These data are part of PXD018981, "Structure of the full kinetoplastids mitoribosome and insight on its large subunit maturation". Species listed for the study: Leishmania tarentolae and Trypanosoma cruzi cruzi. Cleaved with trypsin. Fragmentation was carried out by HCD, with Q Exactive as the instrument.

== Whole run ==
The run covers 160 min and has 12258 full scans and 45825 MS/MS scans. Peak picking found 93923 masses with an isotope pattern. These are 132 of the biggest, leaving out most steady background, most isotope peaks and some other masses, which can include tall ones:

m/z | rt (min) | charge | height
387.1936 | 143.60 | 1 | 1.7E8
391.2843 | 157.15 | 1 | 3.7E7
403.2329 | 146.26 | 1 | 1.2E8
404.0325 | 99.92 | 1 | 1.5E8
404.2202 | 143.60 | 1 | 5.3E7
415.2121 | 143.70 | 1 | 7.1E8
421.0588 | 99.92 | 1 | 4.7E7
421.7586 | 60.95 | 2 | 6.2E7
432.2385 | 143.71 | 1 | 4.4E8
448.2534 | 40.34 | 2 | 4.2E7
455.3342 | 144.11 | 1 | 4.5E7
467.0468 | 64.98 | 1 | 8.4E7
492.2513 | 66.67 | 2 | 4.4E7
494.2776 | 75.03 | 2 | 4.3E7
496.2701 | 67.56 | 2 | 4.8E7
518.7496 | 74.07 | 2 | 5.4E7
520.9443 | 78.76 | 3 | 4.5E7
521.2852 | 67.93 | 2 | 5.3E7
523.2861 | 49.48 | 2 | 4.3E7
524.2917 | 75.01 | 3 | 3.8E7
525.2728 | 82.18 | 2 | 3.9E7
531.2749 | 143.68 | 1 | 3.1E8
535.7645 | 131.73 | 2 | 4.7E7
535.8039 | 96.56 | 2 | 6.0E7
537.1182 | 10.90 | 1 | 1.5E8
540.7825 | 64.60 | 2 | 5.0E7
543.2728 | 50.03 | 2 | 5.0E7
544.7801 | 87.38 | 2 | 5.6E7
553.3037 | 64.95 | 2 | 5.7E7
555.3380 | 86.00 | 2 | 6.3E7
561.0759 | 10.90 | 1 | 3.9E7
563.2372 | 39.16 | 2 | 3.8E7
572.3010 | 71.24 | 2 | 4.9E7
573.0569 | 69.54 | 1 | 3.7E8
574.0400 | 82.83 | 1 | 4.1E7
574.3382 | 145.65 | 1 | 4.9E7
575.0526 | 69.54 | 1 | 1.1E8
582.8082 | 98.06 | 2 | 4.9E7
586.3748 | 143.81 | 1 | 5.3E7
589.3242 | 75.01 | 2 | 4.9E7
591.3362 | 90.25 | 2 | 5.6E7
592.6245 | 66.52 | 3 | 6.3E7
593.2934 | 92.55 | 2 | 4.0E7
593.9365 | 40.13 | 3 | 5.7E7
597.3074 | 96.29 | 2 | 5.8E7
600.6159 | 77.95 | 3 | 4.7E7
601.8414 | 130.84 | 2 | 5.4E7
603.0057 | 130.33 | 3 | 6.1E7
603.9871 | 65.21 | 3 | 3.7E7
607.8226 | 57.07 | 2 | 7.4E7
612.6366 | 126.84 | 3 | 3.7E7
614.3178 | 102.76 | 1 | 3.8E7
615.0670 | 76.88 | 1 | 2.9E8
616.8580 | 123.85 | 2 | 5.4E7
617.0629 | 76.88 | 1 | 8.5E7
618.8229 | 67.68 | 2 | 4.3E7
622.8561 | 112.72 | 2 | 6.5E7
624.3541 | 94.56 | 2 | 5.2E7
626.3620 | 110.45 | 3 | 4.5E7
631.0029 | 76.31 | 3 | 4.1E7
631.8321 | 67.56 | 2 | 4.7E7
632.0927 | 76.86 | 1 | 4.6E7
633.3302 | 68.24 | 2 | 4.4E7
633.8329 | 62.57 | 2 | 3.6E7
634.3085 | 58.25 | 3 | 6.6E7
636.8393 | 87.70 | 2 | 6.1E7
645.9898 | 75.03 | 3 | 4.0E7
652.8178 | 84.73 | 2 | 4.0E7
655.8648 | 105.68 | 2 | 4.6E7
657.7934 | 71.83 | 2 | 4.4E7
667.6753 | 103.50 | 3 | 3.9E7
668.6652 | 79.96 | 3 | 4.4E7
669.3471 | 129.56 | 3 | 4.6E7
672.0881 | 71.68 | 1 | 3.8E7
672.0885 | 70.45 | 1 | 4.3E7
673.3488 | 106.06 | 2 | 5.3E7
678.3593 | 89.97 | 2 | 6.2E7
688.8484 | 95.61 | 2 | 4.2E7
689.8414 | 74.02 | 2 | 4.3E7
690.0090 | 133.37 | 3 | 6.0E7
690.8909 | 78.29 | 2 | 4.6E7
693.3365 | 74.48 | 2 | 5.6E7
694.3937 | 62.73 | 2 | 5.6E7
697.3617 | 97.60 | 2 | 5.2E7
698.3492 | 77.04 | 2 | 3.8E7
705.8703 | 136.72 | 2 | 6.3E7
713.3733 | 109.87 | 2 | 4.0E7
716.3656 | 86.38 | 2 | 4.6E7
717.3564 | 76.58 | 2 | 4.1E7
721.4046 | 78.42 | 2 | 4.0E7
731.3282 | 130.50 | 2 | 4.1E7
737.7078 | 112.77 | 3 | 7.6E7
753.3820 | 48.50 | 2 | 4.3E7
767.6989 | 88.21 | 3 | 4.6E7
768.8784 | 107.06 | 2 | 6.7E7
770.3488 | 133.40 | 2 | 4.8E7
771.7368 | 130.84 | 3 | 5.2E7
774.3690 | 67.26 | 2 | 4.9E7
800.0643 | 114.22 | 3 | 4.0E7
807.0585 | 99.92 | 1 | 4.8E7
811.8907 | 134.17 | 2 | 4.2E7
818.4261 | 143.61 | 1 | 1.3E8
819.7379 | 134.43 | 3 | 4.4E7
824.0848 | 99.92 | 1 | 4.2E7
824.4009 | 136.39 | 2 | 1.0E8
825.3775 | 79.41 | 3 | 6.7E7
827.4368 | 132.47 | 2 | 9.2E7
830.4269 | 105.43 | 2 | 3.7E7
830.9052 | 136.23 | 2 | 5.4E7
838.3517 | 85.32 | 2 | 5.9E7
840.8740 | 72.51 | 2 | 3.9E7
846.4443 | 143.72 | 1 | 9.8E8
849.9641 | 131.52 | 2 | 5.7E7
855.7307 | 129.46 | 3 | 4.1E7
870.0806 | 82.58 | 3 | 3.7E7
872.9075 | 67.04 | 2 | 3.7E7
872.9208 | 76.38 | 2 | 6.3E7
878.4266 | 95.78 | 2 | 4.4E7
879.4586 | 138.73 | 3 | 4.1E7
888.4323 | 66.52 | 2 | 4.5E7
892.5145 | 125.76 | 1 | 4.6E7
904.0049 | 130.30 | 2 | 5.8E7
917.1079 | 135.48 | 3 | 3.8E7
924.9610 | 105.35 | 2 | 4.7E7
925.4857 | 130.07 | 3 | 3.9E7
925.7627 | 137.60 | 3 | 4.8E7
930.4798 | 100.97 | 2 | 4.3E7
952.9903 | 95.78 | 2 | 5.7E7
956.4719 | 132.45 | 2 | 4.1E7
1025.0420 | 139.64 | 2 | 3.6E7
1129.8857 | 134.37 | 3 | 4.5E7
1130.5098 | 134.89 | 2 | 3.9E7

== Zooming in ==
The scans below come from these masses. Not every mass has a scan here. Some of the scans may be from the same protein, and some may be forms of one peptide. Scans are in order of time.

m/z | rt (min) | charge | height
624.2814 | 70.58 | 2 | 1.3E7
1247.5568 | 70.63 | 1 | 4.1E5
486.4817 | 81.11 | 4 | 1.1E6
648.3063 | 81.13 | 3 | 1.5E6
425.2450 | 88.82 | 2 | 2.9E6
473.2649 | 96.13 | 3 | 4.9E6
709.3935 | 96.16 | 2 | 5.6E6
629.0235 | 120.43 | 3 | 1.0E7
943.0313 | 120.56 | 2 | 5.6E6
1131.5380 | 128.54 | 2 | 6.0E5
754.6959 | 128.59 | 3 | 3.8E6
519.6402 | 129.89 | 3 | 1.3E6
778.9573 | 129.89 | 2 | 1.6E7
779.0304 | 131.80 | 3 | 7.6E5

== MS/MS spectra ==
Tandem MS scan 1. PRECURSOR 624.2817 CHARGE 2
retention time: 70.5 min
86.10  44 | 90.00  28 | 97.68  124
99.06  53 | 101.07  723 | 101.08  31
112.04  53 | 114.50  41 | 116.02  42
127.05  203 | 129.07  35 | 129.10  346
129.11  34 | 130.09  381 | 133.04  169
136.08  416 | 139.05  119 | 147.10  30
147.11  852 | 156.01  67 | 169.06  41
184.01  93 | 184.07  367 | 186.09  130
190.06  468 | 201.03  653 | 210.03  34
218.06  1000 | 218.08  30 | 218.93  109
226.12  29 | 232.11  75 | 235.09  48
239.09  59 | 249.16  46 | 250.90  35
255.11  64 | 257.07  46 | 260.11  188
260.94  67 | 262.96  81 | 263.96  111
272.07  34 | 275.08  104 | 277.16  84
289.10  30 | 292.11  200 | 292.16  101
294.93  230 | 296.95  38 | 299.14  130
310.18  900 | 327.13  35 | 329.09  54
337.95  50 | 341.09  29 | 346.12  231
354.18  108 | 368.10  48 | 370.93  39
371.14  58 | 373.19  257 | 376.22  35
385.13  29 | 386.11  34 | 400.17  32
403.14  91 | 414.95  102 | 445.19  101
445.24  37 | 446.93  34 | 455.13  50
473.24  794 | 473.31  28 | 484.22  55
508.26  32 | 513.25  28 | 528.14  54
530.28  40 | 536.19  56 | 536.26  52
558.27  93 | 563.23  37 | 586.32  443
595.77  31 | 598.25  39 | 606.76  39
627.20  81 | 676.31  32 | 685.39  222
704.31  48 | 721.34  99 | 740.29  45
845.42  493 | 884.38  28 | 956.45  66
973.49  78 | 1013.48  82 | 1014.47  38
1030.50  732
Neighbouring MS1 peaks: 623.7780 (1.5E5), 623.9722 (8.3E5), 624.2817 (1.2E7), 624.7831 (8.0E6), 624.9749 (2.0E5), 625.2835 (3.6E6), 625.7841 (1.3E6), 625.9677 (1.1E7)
Assignments: {"86.10": "imm L/I", "101.07": "imm Q", "129.10": "y1-H2O", "130.09": "y1-NH3", "133.04": "imm C(cam)", "136.08": "imm Y", "147.11": "y1", "186.09": "internal-GQ", "190.06": "a2", "218.06": "b2", "232.11": "internal-C(+57.02)V-CO", "249.16": "internal-LY-CO", "257.07": "b3-H2O", "260.11": "internal-C(+57.02)V", "275.08": "b3", "277.16": "internal-LY", "289.10": "internal-QC(+57.02)", "292.16": "y2-H2O", "299.14": "internal-YY-CO", "310.18": "y2", "327.13": "internal-YY", "346.12": "internal-C(+57.02)GQ", "373.19": "internal-C(+57.02)VL", "376.22": "internal-VLY", "385.13": "b4-H2O", "386.11": "b4-NH3", "403.14": "b4", "445.19": "internal-GQC(+57.02)V", "473.24": "y3", "536.26": "internal-C(+57.02)VLY", "586.32": "y4", "595.77": "y9^2", "685.39": "y5", "845.42": "y6", "956.45": "y7-NH3", "973.49": "y7", "1013.48": "y8-NH3", "1030.50": "y8"}
Proposed peptide: GC(+57.02)GQC(+57.02)VLYYK (secure, 99%)

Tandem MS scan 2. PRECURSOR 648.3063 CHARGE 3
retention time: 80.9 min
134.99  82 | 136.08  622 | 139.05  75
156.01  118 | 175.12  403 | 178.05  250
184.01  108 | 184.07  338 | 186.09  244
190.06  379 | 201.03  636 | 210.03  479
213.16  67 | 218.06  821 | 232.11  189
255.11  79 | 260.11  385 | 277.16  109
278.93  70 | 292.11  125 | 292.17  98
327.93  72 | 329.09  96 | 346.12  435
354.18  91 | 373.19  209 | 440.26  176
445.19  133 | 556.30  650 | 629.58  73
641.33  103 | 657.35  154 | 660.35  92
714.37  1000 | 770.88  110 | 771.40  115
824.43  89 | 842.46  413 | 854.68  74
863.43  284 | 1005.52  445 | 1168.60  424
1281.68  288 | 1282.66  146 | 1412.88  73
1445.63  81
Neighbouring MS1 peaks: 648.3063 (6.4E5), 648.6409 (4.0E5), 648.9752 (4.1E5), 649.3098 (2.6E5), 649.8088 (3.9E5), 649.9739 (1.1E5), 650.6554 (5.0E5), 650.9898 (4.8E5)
Against scan 1, the neutral mass is about 695.35 Da heavier. Shared peaks include that scan's b2. Moved by the same mass: that scan's y1 to 842.46 (y7 here), y2 to 1005.52 (y8 here), y3 to 1168.60 (y9 here), y4 to 1281.68 (y10 here).
Assignments: {"136.08": "imm Y", "175.12": "y1", "186.09": "internal-GQ", "190.06": "a2", "213.16": "internal-VL", "218.06": "b2", "232.11": "internal-C(+57.02)V-CO", "260.11": "internal-C(+57.02)V", "277.16": "internal-LY", "292.17": "internal-YK", "346.12": "internal-C(+57.02)GQ", "373.19": "internal-C(+57.02)VL", "445.19": "internal-GQC(+57.02)V", "556.30": "y4", "641.33": "y10^2", "657.35": "y5", "714.37": "y6", "770.88": "y12^2", "842.46": "y7", "863.43": "y14^2", "1005.52": "y8", "1168.60": "y9", "1281.68": "y10"}
Proposed peptide: GC(+57.02)GQC(+57.02)VLYYKGTPFHR (secure, 99%)

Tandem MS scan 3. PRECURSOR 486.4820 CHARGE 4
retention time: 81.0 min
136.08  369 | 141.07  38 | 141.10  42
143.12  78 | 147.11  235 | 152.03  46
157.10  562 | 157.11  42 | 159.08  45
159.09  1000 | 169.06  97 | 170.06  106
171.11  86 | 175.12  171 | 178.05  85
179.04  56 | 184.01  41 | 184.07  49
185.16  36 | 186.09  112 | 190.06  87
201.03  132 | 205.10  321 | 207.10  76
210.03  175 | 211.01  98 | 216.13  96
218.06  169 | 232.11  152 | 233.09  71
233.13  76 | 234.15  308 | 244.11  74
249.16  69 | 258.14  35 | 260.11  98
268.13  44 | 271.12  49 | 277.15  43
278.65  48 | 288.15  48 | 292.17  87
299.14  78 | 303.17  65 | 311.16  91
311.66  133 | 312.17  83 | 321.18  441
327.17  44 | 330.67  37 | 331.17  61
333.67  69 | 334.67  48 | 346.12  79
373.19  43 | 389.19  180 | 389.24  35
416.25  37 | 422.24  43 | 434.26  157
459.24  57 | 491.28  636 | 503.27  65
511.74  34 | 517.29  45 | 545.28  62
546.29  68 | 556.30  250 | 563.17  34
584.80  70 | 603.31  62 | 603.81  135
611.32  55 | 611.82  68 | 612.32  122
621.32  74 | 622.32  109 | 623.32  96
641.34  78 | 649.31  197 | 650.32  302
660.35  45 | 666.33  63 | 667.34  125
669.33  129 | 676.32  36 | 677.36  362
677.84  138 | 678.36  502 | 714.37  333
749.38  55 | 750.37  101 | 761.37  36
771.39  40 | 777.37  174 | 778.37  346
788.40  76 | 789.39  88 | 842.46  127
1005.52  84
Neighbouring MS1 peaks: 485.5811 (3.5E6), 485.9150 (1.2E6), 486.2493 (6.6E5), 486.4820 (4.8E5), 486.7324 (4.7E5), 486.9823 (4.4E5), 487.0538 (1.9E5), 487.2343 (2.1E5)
Same neutral mass as scan 2, at another charge and at about the same time. The peaks in common include scan 2's b2, y1, y4, y6, y7, y8 and y10^2.
Assignments: {"136.08": "imm Y", "157.11": "y1-H2O", "175.12": "y1", "190.06": "a2", "218.06": "b2", "278.65": "y4^2", "312.17": "y2", "459.24": "y3", "503.27": "y8^2", "556.30": "y4", "563.17": "b5", "584.80": "y9^2", "641.34": "y10^2", "714.37": "y6", "842.46": "y7", "1005.52": "y8"}
Proposed peptide: GC(+57.02)GQC(+57.02)VLYYKGTPFHR (secure, 99%)
Likely interfering peptide: TMRPYQWGLSSK, charge 3, m/z 485.25; its peaks: y1 147.11, b2 233.09, y2 234.15, y3 321.18, y4 434.26, y5 491.28, b5 649.31, y6 677.36, b6 777.37

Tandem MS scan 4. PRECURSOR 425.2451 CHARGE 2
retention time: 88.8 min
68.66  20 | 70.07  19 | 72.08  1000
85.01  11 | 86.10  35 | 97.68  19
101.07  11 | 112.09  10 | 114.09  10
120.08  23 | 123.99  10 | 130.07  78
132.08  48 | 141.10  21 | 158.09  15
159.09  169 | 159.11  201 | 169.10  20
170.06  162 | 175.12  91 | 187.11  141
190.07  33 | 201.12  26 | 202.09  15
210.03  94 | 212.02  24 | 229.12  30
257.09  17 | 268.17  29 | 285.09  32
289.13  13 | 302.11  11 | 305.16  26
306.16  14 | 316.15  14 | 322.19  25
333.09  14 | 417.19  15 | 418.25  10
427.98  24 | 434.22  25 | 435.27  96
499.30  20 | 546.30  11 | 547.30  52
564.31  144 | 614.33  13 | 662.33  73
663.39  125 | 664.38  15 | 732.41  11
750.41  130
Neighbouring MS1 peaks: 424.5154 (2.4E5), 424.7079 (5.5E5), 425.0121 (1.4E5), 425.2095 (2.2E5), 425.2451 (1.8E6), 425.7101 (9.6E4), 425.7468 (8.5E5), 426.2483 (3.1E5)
Assignments: {"72.08": "imm V", "86.10": "imm L/I", "112.09": "imm R-NH3", "120.08": "imm F", "158.09": "y1-NH3", "159.11": "a2", "169.10": "b2-H2O", "175.12": "y1", "187.11": "b2", "201.12": "internal-VE-CO", "229.12": "internal-VE", "268.17": "b3-H2O", "305.16": "y2-NH3", "316.15": "internal-SVE", "322.19": "y2", "418.25": "y3-NH3", "435.27": "y3", "546.30": "y4-H2O", "564.31": "y4", "663.39": "y5", "732.41": "y6-H2O", "750.41": "y6"}
Proposed peptide: VSVELFR (secure, 99%)

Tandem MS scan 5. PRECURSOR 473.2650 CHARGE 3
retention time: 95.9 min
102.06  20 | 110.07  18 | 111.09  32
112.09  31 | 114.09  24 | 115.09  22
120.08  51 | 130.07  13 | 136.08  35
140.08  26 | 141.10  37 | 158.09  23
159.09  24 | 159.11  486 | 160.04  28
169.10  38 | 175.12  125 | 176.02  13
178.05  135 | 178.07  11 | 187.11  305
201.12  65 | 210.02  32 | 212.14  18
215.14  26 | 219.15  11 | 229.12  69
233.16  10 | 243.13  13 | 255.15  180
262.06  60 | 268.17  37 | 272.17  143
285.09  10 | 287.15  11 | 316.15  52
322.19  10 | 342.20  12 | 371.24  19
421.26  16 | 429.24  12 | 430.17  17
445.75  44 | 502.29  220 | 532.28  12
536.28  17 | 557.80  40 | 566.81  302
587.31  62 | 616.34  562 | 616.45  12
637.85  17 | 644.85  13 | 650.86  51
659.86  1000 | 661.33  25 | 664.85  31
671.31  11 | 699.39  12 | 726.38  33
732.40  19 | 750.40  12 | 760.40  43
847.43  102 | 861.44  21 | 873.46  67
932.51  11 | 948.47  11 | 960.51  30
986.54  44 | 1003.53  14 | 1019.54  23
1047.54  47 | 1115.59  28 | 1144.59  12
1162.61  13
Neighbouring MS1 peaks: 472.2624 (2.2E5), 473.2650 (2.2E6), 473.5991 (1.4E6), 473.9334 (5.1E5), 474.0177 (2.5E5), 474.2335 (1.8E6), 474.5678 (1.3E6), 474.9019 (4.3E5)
Assignments: {"102.06": "imm E", "112.09": "imm R-NH3", "120.08": "imm F", "158.09": "y1-NH3", "159.11": "a2", "169.10": "b2-H2O", "175.12": "y1", "187.11": "b2", "201.12": "internal-TV", "215.14": "internal-EL-CO", "229.12": "internal-VE", "243.13": "internal-EL", "255.15": "y2-NH3", "268.17": "b3-H2O", "272.17": "y2", "316.15": "internal-SVE", "342.20": "internal-VEL", "371.24": "y3", "429.24": "internal-SVEL", "445.75": "y7^2", "502.29": "y8^2", "532.28": "internal-LFRD", "557.80": "y9-H2O^2", "566.81": "y9^2", "587.31": "y5", "616.34": "y10^2", "650.86": "y11-H2O^2", "659.86": "y11^2", "726.38": "y6-NH3", "873.46": "y7-NH3", "986.54": "y8-NH3", "1047.54": "b9", "1115.59": "y9-NH3"}
Proposed peptide: VSVELFRDTVPR (secure, 99%)
Likely interfering peptide: YEHIQVDDVFR, charge 3, m/z 474.23; its peaks: y2 322.19, y3 421.26, b3 430.17, y4 536.28, b5 671.31

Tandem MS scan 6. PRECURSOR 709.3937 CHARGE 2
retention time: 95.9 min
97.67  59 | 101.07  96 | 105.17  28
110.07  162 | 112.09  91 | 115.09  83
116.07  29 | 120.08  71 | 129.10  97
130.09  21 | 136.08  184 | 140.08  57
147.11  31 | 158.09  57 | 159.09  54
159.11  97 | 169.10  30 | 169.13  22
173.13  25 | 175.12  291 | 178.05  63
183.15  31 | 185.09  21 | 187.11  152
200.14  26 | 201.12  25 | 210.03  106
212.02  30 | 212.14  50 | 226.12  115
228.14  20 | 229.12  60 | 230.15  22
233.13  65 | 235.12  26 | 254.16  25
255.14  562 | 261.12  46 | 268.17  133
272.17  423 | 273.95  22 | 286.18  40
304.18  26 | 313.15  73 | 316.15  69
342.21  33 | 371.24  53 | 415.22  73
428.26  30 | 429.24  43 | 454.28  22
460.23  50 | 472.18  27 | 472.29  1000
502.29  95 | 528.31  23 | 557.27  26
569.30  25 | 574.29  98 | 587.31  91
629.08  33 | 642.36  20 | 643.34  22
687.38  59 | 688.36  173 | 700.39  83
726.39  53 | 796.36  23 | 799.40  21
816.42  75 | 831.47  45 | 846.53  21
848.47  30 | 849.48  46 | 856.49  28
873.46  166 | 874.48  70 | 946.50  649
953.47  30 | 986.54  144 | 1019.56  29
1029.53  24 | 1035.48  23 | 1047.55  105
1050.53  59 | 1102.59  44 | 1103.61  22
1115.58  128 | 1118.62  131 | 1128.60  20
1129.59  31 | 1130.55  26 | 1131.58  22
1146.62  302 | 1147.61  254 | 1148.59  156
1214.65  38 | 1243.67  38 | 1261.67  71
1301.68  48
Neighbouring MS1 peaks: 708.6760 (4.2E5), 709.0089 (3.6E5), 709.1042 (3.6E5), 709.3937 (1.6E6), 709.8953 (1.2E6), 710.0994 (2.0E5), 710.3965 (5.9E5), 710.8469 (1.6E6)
Same neutral mass as scan 5, at another charge and at about the same time. Shared peaks include scan 5's b2, b9, y1, y2, y3, y5 and y8^2.
Assignments: {"112.09": "imm R-NH3", "120.08": "imm F", "158.09": "y1-NH3", "159.11": "a2", "169.10": "b2-H2O", "173.13": "internal-TV-CO", "175.12": "y1", "187.11": "b2", "201.12": "internal-TV", "229.12": "internal-VE", "254.16": "y2-H2O", "255.14": "y2-NH3", "268.17": "b3-H2O", "272.17": "y2", "286.18": "b3", "304.18": "internal-FR", "316.15": "internal-SVE", "371.24": "y3", "415.22": "b4", "429.24": "internal-SVEL", "454.28": "y4-H2O", "472.29": "y4", "502.29": "y8^2", "528.31": "b5", "569.30": "y5-H2O", "587.31": "y5", "700.39": "prec-H2O^2", "726.39": "y6-NH3", "831.47": "b7", "873.46": "y7-NH3", "946.50": "b8", "986.54": "y8-NH3", "1019.56": "a9", "1047.55": "b9", "1115.58": "y9-NH3", "1118.62": "a10", "1128.60": "b10-H2O", "1129.59": "b10-NH3", "1146.62": "b10", "1214.65": "y10-NH3", "1243.67": "b11", "1301.68": "y11-NH3"}
Proposed peptide: VSVELFRDTVPR (secure, 99%)

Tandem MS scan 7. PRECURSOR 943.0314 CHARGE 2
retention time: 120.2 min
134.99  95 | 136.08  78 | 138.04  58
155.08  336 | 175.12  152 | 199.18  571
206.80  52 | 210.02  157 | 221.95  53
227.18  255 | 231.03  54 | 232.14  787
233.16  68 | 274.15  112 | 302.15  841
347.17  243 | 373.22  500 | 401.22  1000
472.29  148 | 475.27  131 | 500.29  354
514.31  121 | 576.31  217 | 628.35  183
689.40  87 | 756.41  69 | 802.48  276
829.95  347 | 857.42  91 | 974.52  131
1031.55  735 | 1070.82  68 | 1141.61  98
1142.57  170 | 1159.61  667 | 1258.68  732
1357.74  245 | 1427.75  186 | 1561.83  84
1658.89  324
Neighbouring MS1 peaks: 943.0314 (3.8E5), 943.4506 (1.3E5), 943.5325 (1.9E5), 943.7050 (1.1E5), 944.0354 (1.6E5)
Assignments: {"155.08": "internal-PG", "175.12": "y1", "199.18": "a2", "227.18": "b2", "232.14": "y2", "302.15": "internal-PGF", "347.17": "y3", "401.22": "internal-PGFV", "475.27": "y4", "500.29": "internal-PGFVV", "576.31": "y5", "628.35": "internal-PGFVVQ", "689.40": "y6", "802.48": "y7", "829.95": "y16^2", "974.52": "y9", "1031.55": "y10", "1141.61": "y11-H2O", "1142.57": "y11-NH3", "1159.61": "y11", "1258.68": "y12", "1357.74": "y13", "1561.83": "y15", "1658.89": "y16"}
Proposed peptide: IIPGFVVQGGDILTKDGR (secure, 99%)

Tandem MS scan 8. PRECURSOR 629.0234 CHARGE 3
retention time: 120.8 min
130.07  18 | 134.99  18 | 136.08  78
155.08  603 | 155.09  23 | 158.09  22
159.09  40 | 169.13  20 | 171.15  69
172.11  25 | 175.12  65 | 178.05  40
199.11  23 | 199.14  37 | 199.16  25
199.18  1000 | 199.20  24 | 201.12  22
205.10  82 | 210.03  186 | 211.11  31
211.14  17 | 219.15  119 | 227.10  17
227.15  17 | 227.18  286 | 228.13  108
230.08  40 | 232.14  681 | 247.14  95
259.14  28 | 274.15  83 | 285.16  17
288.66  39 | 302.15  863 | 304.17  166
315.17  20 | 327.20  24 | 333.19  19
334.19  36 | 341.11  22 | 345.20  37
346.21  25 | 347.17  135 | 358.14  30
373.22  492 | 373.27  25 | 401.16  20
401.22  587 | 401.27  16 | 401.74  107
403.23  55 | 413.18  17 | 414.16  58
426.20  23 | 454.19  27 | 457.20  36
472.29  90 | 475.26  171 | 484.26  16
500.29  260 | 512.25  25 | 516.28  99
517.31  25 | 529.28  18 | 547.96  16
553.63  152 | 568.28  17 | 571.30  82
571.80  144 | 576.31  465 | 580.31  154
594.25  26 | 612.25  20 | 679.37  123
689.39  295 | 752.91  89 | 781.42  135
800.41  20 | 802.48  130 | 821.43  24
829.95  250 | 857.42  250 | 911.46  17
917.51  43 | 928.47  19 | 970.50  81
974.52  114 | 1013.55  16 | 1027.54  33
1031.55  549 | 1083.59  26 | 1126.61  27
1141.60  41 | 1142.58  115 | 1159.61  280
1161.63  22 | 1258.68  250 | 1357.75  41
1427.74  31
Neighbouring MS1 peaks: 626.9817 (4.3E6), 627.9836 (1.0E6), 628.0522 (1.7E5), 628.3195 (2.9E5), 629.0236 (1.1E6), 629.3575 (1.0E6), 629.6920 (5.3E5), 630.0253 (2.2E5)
Same neutral mass as scan 7, at another charge. Shared peaks include scan 7's y6, y7, y9, y10, y11, y12, y13 and y16^2.
Assignments: {"155.08": "internal-PG", "158.09": "y1-NH3", "171.15": "internal-VV-CO", "175.12": "y1", "199.14": "internal-VV", "199.18": "a2", "205.10": "internal-GF", "211.14": "internal-IP", "219.15": "internal-FV-CO", "227.18": "b2", "228.13": "internal-VQ", "230.08": "internal-GGD", "232.14": "y2", "247.14": "internal-FV", "285.16": "internal-VQG", "288.66": "y5^2", "302.15": "internal-PGF", "304.17": "internal-GFV", "327.20": "internal-VVQ", "345.20": "y6^2", "346.21": "internal-FVV", "347.17": "y3", "358.14": "internal-QGGD", "401.22": "internal-PGFV", "401.74": "y7^2", "403.23": "internal-GFVV", "475.26": "y4", "500.29": "internal-PGFVV", "516.28": "y10^2", "553.63": "y16^3", "571.30": "y11-H2O^2", "571.80": "y11-NH3^2", "576.31": "y5", "580.31": "y11^2", "679.37": "y13^2", "689.39": "y6", "752.91": "y14^2", "781.42": "y15^2", "802.48": "y7", "821.43": "y16-NH3^2", "829.95": "y16^2", "917.51": "y8", "974.52": "y9", "1031.55": "y10", "1083.59": "b11", "1141.60": "y11-H2O", "1142.58": "y11-NH3", "1159.61": "y11", "1258.68": "y12", "1357.75": "y13"}
Proposed peptide: IIPGFVVQGGDILTKDGR (secure, 99%)

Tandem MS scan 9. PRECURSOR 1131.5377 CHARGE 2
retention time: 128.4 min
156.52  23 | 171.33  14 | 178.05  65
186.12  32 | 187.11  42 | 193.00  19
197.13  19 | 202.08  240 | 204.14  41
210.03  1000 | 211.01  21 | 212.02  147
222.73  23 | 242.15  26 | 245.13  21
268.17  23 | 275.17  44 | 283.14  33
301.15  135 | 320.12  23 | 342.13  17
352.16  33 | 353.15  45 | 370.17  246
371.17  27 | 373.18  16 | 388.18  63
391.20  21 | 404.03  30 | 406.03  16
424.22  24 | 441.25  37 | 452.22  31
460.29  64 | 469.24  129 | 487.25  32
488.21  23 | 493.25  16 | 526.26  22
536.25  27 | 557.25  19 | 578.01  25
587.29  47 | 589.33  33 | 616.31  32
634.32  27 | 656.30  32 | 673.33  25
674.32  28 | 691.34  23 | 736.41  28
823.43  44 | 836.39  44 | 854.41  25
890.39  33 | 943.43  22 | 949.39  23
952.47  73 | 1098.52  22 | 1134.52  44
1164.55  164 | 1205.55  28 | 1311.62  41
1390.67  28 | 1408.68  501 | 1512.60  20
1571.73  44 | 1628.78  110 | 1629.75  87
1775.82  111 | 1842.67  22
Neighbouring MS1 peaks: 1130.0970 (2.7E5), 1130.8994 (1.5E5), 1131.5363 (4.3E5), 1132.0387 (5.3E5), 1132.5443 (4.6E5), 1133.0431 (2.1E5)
Assignments: {"186.12": "y2-H2O", "187.11": "y2-NH3", "202.08": "b2", "204.14": "y2", "245.13": "internal-PF", "275.17": "y3", "283.14": "b3-H2O", "301.15": "b3", "370.17": "b4-H2O", "388.18": "b4", "391.20": "internal-SVFG", "460.29": "y5", "469.24": "b5-H2O", "487.25": "b5", "589.33": "y6", "616.31": "b6-H2O", "634.32": "b6", "656.30": "y12^2", "673.33": "b7-H2O", "674.32": "b7-NH3", "691.34": "b7", "736.41": "y7", "823.43": "y8", "836.39": "b8-H2O", "854.41": "b8", "952.47": "y9", "1098.52": "b10", "1164.55": "y11", "1311.62": "y12", "1390.67": "y13-H2O", "1408.68": "y13", "1571.73": "y14", "1628.78": "y15", "1775.82": "y16"}
Proposed peptide: SNVSVFGYPFPDESFEGKAGK (secure, 99%)

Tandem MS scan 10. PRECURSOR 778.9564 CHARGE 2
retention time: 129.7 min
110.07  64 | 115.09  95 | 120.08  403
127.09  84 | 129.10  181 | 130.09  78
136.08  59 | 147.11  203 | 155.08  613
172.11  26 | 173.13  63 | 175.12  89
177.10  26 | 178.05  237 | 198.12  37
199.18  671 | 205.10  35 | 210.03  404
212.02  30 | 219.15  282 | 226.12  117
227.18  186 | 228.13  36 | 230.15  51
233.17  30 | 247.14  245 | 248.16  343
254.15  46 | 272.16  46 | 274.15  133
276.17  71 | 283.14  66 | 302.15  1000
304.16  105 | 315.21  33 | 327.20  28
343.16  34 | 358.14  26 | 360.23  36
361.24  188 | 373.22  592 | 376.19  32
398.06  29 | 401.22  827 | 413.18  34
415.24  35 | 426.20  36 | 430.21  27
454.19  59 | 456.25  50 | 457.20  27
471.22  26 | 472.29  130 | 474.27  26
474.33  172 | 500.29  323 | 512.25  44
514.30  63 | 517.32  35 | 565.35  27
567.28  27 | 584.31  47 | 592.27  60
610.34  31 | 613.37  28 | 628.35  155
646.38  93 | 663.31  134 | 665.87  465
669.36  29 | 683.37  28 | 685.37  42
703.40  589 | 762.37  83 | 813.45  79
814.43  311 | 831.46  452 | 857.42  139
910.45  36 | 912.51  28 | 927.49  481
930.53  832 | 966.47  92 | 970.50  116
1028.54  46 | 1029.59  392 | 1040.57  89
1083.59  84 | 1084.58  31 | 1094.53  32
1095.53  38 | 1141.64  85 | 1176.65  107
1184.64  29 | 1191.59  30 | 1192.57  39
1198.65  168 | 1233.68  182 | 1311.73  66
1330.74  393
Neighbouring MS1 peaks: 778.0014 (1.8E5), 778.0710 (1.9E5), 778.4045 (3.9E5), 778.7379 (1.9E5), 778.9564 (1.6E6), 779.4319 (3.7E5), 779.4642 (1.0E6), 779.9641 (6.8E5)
Compared with scan 7, this peptide measures about 328.15 Da lighter. Recurring here: scan 7's b2. Moved by the same mass: scan 7's y4 to 147.11 (y1 here), y5 to 248.16 (y2 here), y6 to 361.24 (y3 here), y7 to 474.33 (y4 here), y9 to 646.38 (y6 here).
Assignments: {"120.08": "imm F", "127.09": "internal-PG-CO", "129.10": "y1-H2O", "130.09": "y1-NH3", "147.11": "y1", "155.08": "internal-PG", "177.10": "internal-GF-CO", "199.18": "a2", "205.10": "internal-GF", "227.18": "b2", "228.13": "internal-VQ", "230.15": "y2-H2O", "248.16": "y2", "302.15": "internal-PGF", "327.20": "internal-VVQ", "343.16": "internal-GGDI", "358.14": "internal-QGGD", "361.24": "y3", "401.22": "internal-PGFV", "415.24": "internal-IPGF", "474.27": "internal-FVVQ", "474.33": "y4", "500.29": "internal-PGFVV", "628.35": "internal-PGFVVQ", "646.38": "y6", "665.87": "y13^2", "703.40": "y7", "813.45": "y8-H2O", "814.43": "y8-NH3", "831.46": "y8", "912.51": "y9-H2O", "930.53": "y9", "1029.59": "y10", "1083.59": "b11", "1176.65": "y11", "1233.68": "y12", "1330.74": "y13"}
Proposed peptide: IIPGFVVQGGDILTK (secure, 99%)
Likely interfering peptide: VFLGTLPNLAVEER, charge 2, m/z 779.44; its peaks: y1 175.12, b2 247.14, y2 304.16, b3 360.23, y8 927.49, y9 1040.57, y11 1198.65, y12 1311.73

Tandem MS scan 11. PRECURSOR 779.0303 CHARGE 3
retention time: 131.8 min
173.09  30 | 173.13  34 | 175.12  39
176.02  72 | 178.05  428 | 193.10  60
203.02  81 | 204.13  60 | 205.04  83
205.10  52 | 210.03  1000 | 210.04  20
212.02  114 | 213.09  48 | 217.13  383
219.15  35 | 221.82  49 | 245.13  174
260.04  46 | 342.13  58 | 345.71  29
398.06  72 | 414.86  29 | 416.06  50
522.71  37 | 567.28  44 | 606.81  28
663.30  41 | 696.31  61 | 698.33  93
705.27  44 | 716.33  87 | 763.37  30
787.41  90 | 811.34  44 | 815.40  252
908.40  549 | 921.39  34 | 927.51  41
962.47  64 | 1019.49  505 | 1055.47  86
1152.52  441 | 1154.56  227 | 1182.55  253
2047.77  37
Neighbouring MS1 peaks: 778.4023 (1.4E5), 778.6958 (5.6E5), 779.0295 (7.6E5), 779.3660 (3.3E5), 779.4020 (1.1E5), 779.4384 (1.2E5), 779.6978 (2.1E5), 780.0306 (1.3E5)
Assignments: {"204.13": "y2", "205.10": "internal-FG", "213.09": "internal-PD", "217.13": "internal-PF-CO", "245.13": "internal-PF", "342.13": "internal-PDE", "567.28": "y5", "696.31": "y6", "698.33": "b7-H2O", "705.27": "internal-PDESFE", "716.33": "b7", "787.41": "a8", "811.34": "y7", "815.40": "b8", "908.40": "y8", "962.47": "b9", "1019.49": "b10", "1055.47": "y9", "1152.52": "y10", "1154.56": "a11", "1182.55": "b11"}
Proposed peptide: DGRSNVSVFGYPFPDESFEGK isolated at M+1 (secure, 99%)

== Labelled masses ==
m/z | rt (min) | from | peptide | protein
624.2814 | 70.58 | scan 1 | GC(+57.02)GQC(+57.02)VLYYK | Peptidyl-prolyl cis-trans isomerase (A0A640KGD5)
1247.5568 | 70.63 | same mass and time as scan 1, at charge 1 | GC(+57.02)GQC(+57.02)VLYYK | Peptidyl-prolyl cis-trans isomerase (A0A640KGD5)
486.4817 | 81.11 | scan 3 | GC(+57.02)GQC(+57.02)VLYYKGTPFHR | Peptidyl-prolyl cis-trans isomerase (A0A640KGD5)
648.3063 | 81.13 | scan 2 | GC(+57.02)GQC(+57.02)VLYYKGTPFHR | Peptidyl-prolyl cis-trans isomerase (A0A640KGD5)
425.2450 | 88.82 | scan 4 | VSVELFR | Peptidyl-prolyl cis-trans isomerase (A0A640KGD5)
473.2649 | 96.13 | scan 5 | VSVELFRDTVPR | Peptidyl-prolyl cis-trans isomerase (A0A640KGD5)
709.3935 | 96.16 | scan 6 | VSVELFRDTVPR | Peptidyl-prolyl cis-trans isomerase (A0A640KGD5)
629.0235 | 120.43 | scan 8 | IIPGFVVQGGDILTKDGR | Peptidyl-prolyl cis-trans isomerase (A0A640KGD5)
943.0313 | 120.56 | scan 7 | IIPGFVVQGGDILTKDGR | Peptidyl-prolyl cis-trans isomerase (A0A640KGD5)
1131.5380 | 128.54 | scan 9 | SNVSVFGYPFPDESFEGKAGK | Peptidyl-prolyl cis-trans isomerase (A0A640KGD5)
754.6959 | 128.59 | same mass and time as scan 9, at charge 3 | SNVSVFGYPFPDESFEGKAGK | Peptidyl-prolyl cis-trans isomerase (A0A640KGD5)
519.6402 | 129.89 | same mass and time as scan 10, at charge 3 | IIPGFVVQGGDILTK | Peptidyl-prolyl cis-trans isomerase (A0A640KGD5)
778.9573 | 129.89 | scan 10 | IIPGFVVQGGDILTK | Peptidyl-prolyl cis-trans isomerase (A0A640KGD5)
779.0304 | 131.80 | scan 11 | DGRSNVSVFGYPFPDESFEGK isolated at M+1 | Peptidyl-prolyl cis-trans isomerase (A0A640KGD5)

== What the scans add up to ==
- Scans 1, 2, 3, 4, 5, 6, 7, 8, 9, 10 and 11: 8 peptides of Peptidyl-prolyl cis-trans isomerase (LtaPh_2214200, A0A640KGD5). These scans cover residues 43-54 and 68-122 of its 229 residues.